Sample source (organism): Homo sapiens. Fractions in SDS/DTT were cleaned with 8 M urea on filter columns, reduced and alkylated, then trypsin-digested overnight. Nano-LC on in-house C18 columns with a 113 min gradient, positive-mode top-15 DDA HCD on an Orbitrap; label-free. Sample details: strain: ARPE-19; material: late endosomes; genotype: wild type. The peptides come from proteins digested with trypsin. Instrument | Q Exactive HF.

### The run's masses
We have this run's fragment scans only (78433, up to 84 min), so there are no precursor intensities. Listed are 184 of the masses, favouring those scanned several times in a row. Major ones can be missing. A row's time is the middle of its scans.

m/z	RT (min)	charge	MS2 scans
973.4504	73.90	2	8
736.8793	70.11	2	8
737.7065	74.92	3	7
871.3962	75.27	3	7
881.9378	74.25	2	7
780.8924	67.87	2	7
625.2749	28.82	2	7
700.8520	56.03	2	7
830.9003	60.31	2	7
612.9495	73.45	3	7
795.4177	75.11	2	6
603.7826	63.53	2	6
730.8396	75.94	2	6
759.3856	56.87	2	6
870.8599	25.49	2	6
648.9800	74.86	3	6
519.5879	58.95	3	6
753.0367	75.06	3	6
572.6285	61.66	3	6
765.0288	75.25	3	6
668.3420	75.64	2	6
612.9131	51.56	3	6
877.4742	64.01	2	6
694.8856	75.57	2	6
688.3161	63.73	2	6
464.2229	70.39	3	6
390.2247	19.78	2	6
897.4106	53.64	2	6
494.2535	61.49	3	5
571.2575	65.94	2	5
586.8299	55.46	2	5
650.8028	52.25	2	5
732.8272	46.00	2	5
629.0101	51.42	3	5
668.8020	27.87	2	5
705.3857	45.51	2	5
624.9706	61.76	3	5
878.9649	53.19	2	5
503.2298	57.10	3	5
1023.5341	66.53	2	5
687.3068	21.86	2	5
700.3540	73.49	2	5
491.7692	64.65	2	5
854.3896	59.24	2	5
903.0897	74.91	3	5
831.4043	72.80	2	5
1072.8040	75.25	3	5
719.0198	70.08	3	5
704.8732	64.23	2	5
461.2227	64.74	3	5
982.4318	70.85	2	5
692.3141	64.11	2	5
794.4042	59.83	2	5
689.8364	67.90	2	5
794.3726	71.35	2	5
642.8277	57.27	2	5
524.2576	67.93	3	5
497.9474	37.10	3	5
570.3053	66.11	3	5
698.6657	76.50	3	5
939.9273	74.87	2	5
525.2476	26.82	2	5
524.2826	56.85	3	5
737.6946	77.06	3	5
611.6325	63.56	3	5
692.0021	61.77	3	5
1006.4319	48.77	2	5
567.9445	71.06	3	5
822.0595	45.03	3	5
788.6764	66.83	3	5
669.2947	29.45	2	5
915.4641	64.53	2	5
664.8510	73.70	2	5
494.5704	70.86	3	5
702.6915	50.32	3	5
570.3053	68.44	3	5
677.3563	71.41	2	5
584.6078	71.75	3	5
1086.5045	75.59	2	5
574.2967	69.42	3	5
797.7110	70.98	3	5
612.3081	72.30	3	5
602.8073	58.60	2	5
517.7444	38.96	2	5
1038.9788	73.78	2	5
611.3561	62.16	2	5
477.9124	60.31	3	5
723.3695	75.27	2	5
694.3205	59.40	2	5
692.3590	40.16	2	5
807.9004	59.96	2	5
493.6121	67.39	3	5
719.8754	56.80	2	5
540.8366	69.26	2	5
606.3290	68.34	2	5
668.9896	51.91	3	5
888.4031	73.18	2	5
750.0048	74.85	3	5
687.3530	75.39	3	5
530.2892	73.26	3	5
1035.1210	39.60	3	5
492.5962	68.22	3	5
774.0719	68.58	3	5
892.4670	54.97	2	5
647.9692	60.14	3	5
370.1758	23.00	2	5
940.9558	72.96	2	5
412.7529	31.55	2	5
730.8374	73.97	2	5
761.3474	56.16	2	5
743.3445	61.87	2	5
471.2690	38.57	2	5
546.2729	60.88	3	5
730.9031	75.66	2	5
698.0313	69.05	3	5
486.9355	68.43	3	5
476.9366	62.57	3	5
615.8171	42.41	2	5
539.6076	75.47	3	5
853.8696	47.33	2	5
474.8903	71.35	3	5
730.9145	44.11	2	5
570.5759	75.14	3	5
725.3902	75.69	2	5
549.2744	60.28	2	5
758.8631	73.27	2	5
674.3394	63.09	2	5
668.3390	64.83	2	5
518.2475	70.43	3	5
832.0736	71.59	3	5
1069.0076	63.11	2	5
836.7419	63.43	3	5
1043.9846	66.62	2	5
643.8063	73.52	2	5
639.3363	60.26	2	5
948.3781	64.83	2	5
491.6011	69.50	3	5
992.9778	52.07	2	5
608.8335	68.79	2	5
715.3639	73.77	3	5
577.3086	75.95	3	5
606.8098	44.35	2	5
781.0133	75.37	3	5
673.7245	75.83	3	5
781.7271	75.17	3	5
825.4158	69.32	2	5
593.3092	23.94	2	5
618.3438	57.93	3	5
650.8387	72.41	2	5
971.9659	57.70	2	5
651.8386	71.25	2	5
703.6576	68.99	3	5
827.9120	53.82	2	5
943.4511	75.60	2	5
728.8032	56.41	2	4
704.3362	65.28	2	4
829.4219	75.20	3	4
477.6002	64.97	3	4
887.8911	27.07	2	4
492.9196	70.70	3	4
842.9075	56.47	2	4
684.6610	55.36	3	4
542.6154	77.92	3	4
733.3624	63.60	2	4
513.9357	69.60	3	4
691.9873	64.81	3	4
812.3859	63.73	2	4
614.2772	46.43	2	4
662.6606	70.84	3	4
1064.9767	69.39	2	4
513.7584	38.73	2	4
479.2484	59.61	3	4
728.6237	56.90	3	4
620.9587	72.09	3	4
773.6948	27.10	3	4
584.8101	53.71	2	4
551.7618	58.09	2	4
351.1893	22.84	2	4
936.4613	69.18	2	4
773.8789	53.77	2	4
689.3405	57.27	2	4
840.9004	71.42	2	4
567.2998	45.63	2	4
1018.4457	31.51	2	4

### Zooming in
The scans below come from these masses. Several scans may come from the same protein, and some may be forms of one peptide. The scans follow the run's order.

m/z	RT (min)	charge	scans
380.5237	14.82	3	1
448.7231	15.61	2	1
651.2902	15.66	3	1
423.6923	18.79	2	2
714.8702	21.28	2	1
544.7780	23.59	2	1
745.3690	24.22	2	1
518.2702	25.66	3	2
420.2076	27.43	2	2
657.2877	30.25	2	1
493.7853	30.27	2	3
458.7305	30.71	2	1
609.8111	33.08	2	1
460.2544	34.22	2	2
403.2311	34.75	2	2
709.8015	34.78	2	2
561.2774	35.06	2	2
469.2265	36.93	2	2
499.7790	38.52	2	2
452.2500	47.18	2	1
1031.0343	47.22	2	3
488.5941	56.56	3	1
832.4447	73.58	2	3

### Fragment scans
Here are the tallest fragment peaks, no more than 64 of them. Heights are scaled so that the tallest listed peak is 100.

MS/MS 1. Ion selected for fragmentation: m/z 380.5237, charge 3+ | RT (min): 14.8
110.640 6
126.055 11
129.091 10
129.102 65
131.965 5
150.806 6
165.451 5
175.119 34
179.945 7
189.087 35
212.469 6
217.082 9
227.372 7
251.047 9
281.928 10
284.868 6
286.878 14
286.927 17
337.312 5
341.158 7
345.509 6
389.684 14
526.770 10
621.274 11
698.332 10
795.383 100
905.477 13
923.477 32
Top candidate: SEKPHDRDR 0.99
Source protein: Cdc42 effector protein 1 (CDC42EP1, Q00587)
Fragment assignments:
795.383 → y6
189.087 → a2
175.119 → y1
923.477 → y7
389.684 → y6-17^2+
905.477 → y7-18
621.274 → int(PHDRD)
698.332 → y5
526.770 → y8^2+
217.082 → b2
341.158 → y5-17^2+

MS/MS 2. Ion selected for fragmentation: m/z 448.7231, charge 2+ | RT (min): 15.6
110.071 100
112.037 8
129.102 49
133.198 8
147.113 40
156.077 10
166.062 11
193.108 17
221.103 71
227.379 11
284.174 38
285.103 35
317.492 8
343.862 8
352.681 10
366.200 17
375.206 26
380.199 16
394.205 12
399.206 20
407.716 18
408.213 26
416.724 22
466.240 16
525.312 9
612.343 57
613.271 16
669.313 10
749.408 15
Top candidate: M(ox)HSLQHK 0.99
Source protein: Calpain-5 (CAPN5, O15484)
Fragment assignments:
110.071 → H immonium
221.103 → b2-64
612.343 → y5
129.102 → y1-18
147.113 → y1
284.174 → y2
285.103 → b2
375.206 → y6^2+
416.724 → p-64^2+
366.200 → y6-18^2+
613.271 → b5
466.240 → int(HSLQ)
749.408 → y6
525.312 → y4

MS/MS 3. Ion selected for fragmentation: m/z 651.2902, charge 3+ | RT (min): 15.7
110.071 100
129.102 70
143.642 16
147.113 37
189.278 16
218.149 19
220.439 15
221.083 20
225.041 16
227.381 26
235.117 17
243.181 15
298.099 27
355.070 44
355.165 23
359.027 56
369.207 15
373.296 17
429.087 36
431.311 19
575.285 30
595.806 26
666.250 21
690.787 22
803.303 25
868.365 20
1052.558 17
Top candidate: HC(cam)GSHSHPHNTQAPGEAK 0.90
Source protein: Hippocampus abundant transcript 1 protein (MFSD14A, Q96MC6)
Fragment assignments:
110.071 → H immonium
129.102 → y1-18
147.113 → y1
575.285 → y11^2+
298.099 → b2
803.303 → b7
355.165 → int(APGE)
690.787 → b12^2+
666.250 → b6
218.149 → y2

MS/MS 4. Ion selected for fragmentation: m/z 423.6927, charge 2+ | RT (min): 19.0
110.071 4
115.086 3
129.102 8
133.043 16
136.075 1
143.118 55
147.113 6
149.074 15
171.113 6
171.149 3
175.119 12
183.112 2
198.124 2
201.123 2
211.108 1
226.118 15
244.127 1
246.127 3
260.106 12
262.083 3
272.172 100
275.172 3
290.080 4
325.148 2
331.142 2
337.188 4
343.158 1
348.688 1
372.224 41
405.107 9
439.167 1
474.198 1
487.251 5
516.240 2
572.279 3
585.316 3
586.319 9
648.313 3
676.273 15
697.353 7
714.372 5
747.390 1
Top candidate: GIC(cam)EDPR 0.95
Source protein: Calpain-5 (CAPN5, O15484)
Fragment assignments:
272.172 → y2
143.118 → a2
133.043 → C(cam) immonium
676.273 → y5
175.119 → y1
405.107 → int(C(cam)ED)
171.113 → b2
290.080 → int(C(cam)E)
262.083 → int(C(cam)E-28)
331.142 → b3
516.240 → y4
Probable second peptide in the scan: MQVDPQK (2+), giving y1 147.113, b2 260.106, y2 275.172, y3 372.224, b4 474.198, y4 487.251, y5 586.319

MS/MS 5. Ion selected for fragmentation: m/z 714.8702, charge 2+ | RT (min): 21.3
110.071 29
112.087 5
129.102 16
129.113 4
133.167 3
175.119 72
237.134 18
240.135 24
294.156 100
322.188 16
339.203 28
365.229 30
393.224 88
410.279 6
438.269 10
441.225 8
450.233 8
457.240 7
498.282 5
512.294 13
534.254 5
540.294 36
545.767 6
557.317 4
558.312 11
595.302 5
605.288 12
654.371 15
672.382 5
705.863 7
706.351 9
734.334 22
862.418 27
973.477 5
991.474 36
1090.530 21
Top candidate: (pyro)-QKVVEKEAETER 0.99
Source protein: Erlin-2 (ERLIN2, O94905) (or a close relative)
Fragment assignments:
175.119 → y1
991.474 → y8
339.203 → b3
862.418 → y7
240.135 → b2
734.334 → y6
1090.530 → y9
605.288 → y5
438.269 → b4
706.351 → p-17^2+
705.863 → p-18^2+
545.767 → y9^2+
973.477 → y8-18
534.254 → y4
112.087 → R-17 immonium
595.302 → y10^2+
129.113 → R immonium

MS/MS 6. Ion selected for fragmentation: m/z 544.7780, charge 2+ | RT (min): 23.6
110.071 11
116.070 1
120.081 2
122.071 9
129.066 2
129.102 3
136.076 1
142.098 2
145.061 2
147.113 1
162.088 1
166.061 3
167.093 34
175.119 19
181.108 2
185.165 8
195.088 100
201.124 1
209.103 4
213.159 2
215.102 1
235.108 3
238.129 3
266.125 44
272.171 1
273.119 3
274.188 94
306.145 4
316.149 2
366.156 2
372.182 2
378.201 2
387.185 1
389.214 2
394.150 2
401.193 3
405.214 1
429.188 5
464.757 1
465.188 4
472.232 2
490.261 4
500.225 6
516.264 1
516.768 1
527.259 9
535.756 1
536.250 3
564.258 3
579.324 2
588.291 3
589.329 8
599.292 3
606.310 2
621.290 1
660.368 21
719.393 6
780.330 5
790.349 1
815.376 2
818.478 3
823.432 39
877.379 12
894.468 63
Top candidate: GHAYAVTDVR 0.99
Source protein: Calpain-5 (CAPN5, O15484)
Fragment assignments:
195.088 → b2
274.188 → y2
894.468 → y8
266.125 → b3
823.432 → y7
167.093 → a2
660.368 → y6
175.119 → y1
110.071 → H immonium
589.329 → y5
500.225 → b5
429.188 → b4
306.145 → int(AYA)
490.261 → y4
209.103 → int(HA)
599.292 → b6
401.193 → a4
235.108 → int(AY)
238.129 → a3
316.149 → int(VTD)
472.232 → a5
181.108 → int(HA-28)
815.376 → b8
389.214 → y3
201.124 → int(VT)
516.768 → y9^2+ isotope
387.185 → int(AVTD)
405.214 → int(AYAV)
516.264 → y9^2+
136.076 → Y immonium
215.102 → int(DV)

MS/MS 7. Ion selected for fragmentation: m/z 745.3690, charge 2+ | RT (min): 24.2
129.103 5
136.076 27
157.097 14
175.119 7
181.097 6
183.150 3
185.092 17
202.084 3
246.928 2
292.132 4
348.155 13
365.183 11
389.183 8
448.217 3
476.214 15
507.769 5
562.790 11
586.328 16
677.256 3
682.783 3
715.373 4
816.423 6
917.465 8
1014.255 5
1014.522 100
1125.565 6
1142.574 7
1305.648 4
Top candidate: SPYQPTTEPVSQR 0.99
Source protein: CKLF-like MARVEL transmembrane domain-containing protein 4 (CMTM4, Q8IZR5)
Fragment assignments:
1014.522 → y9
136.076 → Y immonium
185.092 → b2
586.328 → y5
476.214 → b4
157.097 → a2
348.155 → b3
562.790 → y10-18^2+
389.183 → int(PYQ)
917.465 → y8
1142.574 → y10
175.119 → y1
816.423 → y7
1125.565 → y10-17
507.769 → y9^2+
292.132 → int(YQ)
1305.648 → y11
715.373 → y6
448.217 → a4

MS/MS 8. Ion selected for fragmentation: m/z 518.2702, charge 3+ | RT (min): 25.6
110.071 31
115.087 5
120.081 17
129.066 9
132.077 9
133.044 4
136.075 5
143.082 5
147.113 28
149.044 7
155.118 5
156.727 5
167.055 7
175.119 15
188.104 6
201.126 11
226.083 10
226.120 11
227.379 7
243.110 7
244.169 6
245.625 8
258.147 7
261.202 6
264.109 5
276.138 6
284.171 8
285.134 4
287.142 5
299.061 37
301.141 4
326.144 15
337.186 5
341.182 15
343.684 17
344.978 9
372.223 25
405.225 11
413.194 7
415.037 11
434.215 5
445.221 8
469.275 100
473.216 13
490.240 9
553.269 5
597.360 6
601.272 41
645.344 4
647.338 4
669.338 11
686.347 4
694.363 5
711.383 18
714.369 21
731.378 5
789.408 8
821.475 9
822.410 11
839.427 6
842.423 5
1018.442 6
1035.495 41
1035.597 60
Top candidate: LSEPSSLQYLPYR 0.90
Source protein: 3-hydroxy-3-methylglutaryl-coenzyme A reductase (HMGCR, P04035)
Fragment assignments:
601.272 → b6
714.369 → b7
711.383 → y5
175.119 → y1
822.410 → y6-17
201.126 → b2
839.427 → y6
136.075 → Y immonium
694.363 → y5-17
842.423 → b8

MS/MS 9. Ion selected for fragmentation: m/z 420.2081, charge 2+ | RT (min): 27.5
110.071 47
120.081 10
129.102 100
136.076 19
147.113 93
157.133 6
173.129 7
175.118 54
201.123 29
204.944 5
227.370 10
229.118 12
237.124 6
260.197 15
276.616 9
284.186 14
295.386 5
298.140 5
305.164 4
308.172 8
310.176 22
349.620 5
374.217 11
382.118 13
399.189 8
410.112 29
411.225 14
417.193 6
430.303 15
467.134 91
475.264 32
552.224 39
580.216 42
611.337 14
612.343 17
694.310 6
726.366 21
Top candidate: C(pyrocam)EHGIIK 0.75; something unlisted 0.25
Source protein: Tumor necrosis factor receptor superfamily member 6 (FAS, P25445), if the peptide is right
Fragment assignments:
129.102 → y1-18
147.113 → y1
467.134 → b4
110.071 → H immonium
580.216 → b5
552.224 → a5
410.112 → b3
430.303 → y4
260.197 → y2
284.186 → y5^2+
382.118 → a3
308.172 → int(HGI)

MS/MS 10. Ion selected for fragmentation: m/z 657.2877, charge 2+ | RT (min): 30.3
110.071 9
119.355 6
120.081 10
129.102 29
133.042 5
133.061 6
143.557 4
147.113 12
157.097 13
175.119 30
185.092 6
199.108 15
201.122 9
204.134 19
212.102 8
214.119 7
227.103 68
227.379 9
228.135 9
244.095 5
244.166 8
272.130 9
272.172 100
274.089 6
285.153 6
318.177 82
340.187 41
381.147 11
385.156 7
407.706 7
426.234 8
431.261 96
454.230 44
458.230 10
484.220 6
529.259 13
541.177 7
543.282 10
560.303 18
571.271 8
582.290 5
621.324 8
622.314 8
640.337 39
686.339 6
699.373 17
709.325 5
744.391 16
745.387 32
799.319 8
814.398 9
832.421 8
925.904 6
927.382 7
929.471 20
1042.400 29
Top candidate: (pyro)-QFGSVC(cam)HQDPR 0.90
Source protein: Inactive rhomboid protein 1 (RHBDF1, Q96CC6)
Fragment assignments:
272.172 → y2
175.119 → y1
1042.400 → b9
120.081 → F immonium
110.071 → H immonium
799.319 → b7
385.156 → b4-18
927.382 → b8
484.220 → b5-18
133.042 → C(cam) immonium

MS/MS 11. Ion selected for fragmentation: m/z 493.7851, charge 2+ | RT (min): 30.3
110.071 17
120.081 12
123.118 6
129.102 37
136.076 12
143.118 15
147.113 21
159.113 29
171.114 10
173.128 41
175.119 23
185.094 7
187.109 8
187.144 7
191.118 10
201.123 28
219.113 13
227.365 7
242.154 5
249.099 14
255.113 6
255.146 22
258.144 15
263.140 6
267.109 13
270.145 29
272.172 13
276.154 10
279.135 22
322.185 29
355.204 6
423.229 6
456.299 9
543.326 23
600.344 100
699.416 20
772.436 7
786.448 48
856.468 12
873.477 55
Top candidate: ISSVGSALPR 0.99
Source protein: Type 2 phosphatidylinositol 4,5-bisphosphate 4-phosphatase (PIP4P2, Q8N4L2)
Fragment assignments:
600.344 → y6
873.477 → y9
786.448 → y8
173.128 → a2
159.113 → int(SV-28)
270.145 → b3-18
201.123 → b2
543.326 → y5
175.119 → y1
255.146 → y2-17
699.416 → y7
272.172 → y2
187.109 → int(SV)

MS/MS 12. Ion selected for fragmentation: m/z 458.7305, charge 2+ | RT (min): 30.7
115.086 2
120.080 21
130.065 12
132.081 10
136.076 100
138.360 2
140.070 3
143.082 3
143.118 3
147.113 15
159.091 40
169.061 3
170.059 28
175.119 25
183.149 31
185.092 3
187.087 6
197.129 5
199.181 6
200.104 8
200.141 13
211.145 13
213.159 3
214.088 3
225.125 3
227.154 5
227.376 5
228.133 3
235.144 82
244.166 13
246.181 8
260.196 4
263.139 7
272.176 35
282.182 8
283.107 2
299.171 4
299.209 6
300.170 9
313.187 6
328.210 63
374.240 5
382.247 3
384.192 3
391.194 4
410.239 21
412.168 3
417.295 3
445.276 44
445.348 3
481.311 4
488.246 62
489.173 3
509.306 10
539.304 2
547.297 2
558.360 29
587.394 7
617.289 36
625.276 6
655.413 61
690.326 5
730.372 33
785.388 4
Top candidate: WLEPSER 0.99
Source protein: Rhomboid domain-containing protein 3 (RHBDD3, Q9Y3P4)
Fragment assignments:
488.246 → y4
159.091 → W immonium
617.289 → y5
272.176 → a2
730.372 → y6
175.119 → y1
300.170 → b2
391.194 → y3

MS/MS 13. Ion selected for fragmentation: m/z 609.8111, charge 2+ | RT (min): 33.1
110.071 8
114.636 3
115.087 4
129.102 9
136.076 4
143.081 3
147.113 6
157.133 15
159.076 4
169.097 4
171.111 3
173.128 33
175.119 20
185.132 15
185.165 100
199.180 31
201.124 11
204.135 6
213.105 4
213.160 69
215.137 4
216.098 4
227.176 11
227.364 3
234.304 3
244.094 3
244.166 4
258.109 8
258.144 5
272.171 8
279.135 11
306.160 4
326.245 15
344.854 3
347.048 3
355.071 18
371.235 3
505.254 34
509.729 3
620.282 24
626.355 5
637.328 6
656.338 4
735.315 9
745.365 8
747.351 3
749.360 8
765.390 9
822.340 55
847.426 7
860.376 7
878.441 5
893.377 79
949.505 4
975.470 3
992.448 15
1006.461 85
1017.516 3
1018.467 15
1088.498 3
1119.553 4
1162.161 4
Top candidate: VILASDDGC(cam)IR 0.99
Source protein: WD repeat-containing protein 11 (WDR11, Q9BZH6)
Fragment assignments:
185.165 → a2
1006.461 → y9
893.377 → y8
213.160 → b2
822.340 → y7
505.254 → y4
199.180 → int(IL-28)
620.282 → y5
175.119 → y1
326.245 → b3
227.176 → int(IL)
735.315 → y6
1119.553 → y10
159.076 → int(AS)

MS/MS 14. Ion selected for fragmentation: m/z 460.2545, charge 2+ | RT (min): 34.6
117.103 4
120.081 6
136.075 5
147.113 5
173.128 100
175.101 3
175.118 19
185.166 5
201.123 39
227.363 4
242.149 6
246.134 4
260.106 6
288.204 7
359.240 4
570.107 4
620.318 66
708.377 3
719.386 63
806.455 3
Top candidate: SLVC(cam)TALR 0.99
Source protein: Acidic fibroblast growth factor intracellular-binding protein (FIBP, O43427)
Fragment assignments:
173.128 → a2
620.318 → y5
719.386 → y6
201.123 → b2
175.118 → y1
288.204 → y2
260.106 → int(VC(cam))
359.240 → y3

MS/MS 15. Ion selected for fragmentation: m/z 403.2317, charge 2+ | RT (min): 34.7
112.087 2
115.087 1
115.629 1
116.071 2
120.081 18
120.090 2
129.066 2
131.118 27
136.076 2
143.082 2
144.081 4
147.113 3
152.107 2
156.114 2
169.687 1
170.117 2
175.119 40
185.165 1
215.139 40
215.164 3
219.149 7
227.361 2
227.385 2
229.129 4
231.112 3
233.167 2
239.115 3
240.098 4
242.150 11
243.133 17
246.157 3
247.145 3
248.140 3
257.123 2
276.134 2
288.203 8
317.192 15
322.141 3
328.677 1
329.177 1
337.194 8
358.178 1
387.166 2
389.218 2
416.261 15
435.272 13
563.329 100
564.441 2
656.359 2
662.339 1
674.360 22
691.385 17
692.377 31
Top candidate: LEFVAAR 0.99
Source protein: Poliovirus receptor (PVR, P15151)
Fragment assignments:
563.329 → y5
215.139 → a2
175.119 → y1
692.377 → y6
674.360 → y6-18
120.081 → F immonium
243.133 → b2
416.261 → y4
317.192 → y3
242.150 → int(VAA)
219.149 → int(FV-28)
229.129 → y2-17
247.145 → int(FV)
246.157 → y2
389.218 → int(FVAA)
112.087 → R-17 immonium
143.082 → int(AA)
115.087 → int(AA-28)

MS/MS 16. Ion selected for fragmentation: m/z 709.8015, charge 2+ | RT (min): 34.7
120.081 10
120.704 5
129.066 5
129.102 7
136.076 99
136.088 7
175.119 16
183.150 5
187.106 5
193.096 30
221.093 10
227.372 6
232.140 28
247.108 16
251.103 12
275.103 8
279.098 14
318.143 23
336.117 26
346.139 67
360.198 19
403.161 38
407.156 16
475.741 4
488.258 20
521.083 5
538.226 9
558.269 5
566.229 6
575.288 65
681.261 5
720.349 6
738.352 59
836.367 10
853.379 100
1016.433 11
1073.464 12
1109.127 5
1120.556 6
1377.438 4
Top candidate: (pyro)-QYAGYDYSQQGR 0.99
Source protein: Protein YIPF5 (YIPF5, Q969M3)
Fragment assignments:
853.379 → y7
136.076 → Y immonium
346.139 → b3
575.288 → y5
738.352 → y6
403.161 → b4
193.096 → int(GY-28)
232.140 → y2
336.117 → int(GYD)
318.143 → a3
488.258 → y4
360.198 → y3
175.119 → y1
407.156 → int(AGYD)
247.108 → a2
279.098 → int(YD)
251.103 → int(YS)
1073.464 → y9
1016.433 → y8
221.093 → int(GY)
538.226 → a5
275.103 → b2
566.229 → b5
720.349 → y6-18
129.066 → int(AG)
558.269 → y5-17

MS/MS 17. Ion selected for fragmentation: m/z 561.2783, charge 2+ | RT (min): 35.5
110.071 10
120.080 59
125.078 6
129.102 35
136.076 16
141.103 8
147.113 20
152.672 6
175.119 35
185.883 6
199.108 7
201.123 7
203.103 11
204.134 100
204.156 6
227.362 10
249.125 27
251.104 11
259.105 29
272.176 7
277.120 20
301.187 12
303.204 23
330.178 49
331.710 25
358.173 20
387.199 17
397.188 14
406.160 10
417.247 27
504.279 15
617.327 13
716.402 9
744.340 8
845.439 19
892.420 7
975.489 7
Top candidate: FEEVDVVER 0.75; something unlisted 0.25
Source protein: HHIP-like protein 1 (HHIPL1, Q96JK4), if the peptide is right
Fragment assignments:
120.080 → F immonium
175.119 → y1
259.105 → b2-18
249.125 → a2
277.120 → b2
845.439 → y7
617.327 → y5
406.160 → b3
716.402 → y6

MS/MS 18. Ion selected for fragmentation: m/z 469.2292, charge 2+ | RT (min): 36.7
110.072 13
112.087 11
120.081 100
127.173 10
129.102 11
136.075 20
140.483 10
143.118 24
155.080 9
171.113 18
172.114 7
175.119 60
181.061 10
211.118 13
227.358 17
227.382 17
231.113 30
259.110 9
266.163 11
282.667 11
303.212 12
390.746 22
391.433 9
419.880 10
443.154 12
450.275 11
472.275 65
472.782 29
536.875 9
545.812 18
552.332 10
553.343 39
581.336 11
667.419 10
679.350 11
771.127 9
Top candidate: (pyro)-QFDNFKR 0.99
Source protein: Acidic fibroblast growth factor intracellular-binding protein (FIBP, O43427)
Fragment assignments:
120.081 → F immonium
175.119 → y1
231.113 → a2
303.212 → y2
282.667 → y4^2+
679.350 → y5
450.275 → y3
112.087 → R-17 immonium
259.110 → b2

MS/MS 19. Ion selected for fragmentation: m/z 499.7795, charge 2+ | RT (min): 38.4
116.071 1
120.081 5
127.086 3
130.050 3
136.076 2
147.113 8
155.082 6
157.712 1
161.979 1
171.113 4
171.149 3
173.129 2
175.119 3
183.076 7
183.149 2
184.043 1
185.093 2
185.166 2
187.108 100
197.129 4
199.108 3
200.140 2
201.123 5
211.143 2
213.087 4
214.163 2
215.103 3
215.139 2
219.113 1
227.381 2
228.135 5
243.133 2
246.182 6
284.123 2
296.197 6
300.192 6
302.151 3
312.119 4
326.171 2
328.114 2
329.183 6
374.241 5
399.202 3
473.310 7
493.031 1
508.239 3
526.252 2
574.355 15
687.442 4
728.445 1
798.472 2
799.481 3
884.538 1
Top candidate: (pyro)-QAELTVQVK 0.99
Source protein: Poliovirus receptor (PVR, P15151)
Fragment assignments:
574.355 → y5
147.113 → y1
473.310 → y4
183.076 → b2
155.082 → a2
246.182 → y2
329.183 → int(TVQ)
374.241 → y3
312.119 → b3
687.442 → y6
508.239 → b5-18
526.252 → b5
284.123 → a3
798.472 → y7-18

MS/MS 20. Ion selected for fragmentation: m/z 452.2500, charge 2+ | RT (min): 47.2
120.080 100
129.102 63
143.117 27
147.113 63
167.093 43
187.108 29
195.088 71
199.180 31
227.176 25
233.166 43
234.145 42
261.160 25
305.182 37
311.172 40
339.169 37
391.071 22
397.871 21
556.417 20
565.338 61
Top candidate: (pyro)-QGAVLFASK 0.98
Source protein: WD repeat-containing protein 11 (WDR11, Q9BZH6)
Fragment assignments:
120.080 → F immonium
129.102 → y1-18
147.113 → y1
565.338 → y5
233.166 → int(LF-28)
234.145 → y2
311.172 → a4
339.169 → b4
305.182 → y3
261.160 → int(LF)

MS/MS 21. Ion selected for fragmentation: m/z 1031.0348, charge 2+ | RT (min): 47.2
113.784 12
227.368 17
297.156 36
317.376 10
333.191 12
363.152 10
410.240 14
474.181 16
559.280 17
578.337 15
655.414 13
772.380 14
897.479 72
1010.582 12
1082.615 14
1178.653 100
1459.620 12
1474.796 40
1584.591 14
Top candidate: ISEEQPAQPALPIQPEGTR 0.90
Source protein: Type 2 phosphatidylinositol 4,5-bisphosphate 4-phosphatase (PIP4P2, Q8N4L2)
Fragment assignments:
1178.653 → y11
897.479 → y8
1474.796 → y14
297.156 → int(QPA)
559.280 → y5
474.181 → int(SEEQ)
410.240 → int(QPAL)
1010.582 → y9
333.191 → y3

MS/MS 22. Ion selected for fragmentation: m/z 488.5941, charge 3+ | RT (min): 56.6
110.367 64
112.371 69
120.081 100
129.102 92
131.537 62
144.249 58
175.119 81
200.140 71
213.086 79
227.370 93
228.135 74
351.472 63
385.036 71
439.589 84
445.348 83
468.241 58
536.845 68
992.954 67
Top candidate: no peptide assigned

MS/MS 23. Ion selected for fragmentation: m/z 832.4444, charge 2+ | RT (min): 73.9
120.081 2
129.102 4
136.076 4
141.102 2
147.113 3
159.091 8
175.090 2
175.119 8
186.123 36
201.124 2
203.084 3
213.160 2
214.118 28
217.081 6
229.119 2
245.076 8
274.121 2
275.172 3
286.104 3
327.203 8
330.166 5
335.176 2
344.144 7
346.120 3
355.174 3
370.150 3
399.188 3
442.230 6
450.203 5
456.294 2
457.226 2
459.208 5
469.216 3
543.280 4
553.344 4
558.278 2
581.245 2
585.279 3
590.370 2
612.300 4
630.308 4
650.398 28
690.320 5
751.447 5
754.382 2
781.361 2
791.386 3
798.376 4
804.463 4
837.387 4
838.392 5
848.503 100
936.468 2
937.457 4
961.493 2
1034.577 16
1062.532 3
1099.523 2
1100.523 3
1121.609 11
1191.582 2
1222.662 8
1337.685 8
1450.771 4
Top candidate: unknown

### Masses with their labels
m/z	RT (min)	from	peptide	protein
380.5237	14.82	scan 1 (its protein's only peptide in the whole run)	SEKPHDRDR	CDC42EP1 (rests on one peptide)
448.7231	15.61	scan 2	M(ox)HSLQHK	CAPN5
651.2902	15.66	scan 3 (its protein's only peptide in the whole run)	HC(cam)GSHSHPHNTQAPGEAK	MFSD14A (rests on one peptide)
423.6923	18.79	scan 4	GIC(cam)EDPR	CAPN5
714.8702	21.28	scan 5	(pyro)-QKVVEKEAETER	ERLIN2 (or a close relative)
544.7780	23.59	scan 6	GHAYAVTDVR	CAPN5
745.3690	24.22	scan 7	SPYQPTTEPVSQR	CMTM4
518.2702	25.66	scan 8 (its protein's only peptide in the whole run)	LSEPSSLQYLPYR	HMGCR (rests on one peptide)
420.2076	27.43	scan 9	C(pyrocam)EHGIIK (uncertain)	FAS, if the peptide is right
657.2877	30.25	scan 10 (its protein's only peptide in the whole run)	(pyro)-QFGSVC(cam)HQDPR	RHBDF1 (rests on one peptide)
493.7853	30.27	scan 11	ISSVGSALPR	PIP4P2
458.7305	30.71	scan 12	WLEPSER	RHBDD3
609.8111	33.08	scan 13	VILASDDGC(cam)IR	WDR11
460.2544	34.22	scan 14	SLVC(cam)TALR	FIBP
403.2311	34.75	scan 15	LEFVAAR	PVR
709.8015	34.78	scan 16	(pyro)-QYAGYDYSQQGR	YIPF5
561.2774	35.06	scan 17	FEEVDVVER (uncertain)	HHIPL1, if the peptide is right
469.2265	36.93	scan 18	(pyro)-QFDNFKR	FIBP
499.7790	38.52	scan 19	(pyro)-QAELTVQVK	PVR
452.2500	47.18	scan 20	(pyro)-QGAVLFASK	WDR11
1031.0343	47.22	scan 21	ISEEQPAQPALPIQPEGTR	PIP4P2
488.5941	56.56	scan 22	unassigned	-
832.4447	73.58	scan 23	unassigned	-

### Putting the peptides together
- Scans 2, 4 and 6: 3 peptides of Calpain-5 (CAPN5, O15484). These scans cover residues 56-62, 251-260 and 439-445 of its 640 residues.
- Scans 11 and 21: 2 peptides of Type 2 phosphatidylinositol 4,5-bisphosphate 4-phosphatase (PIP4P2, Q8N4L2). These scans cover residues 133-151 and 180-189 of its 257 residues.
- Scans 13 and 20: 2 peptides of WD repeat-containing protein 11 (WDR11, Q9BZH6). These scans cover residues 809-819 and 1194-1202 of its 1224 residues.
- Scans 14 and 18: 2 peptides of Acidic fibroblast growth factor intracellular-binding protein (FIBP, O43427). These scans cover residues 137-143 and 259-266 of its 364 residues.
- Scans 15 and 19: 2 peptides of Poliovirus receptor (PVR, P15151). These scans cover residues 92-98 and 322-330 of its 417 residues.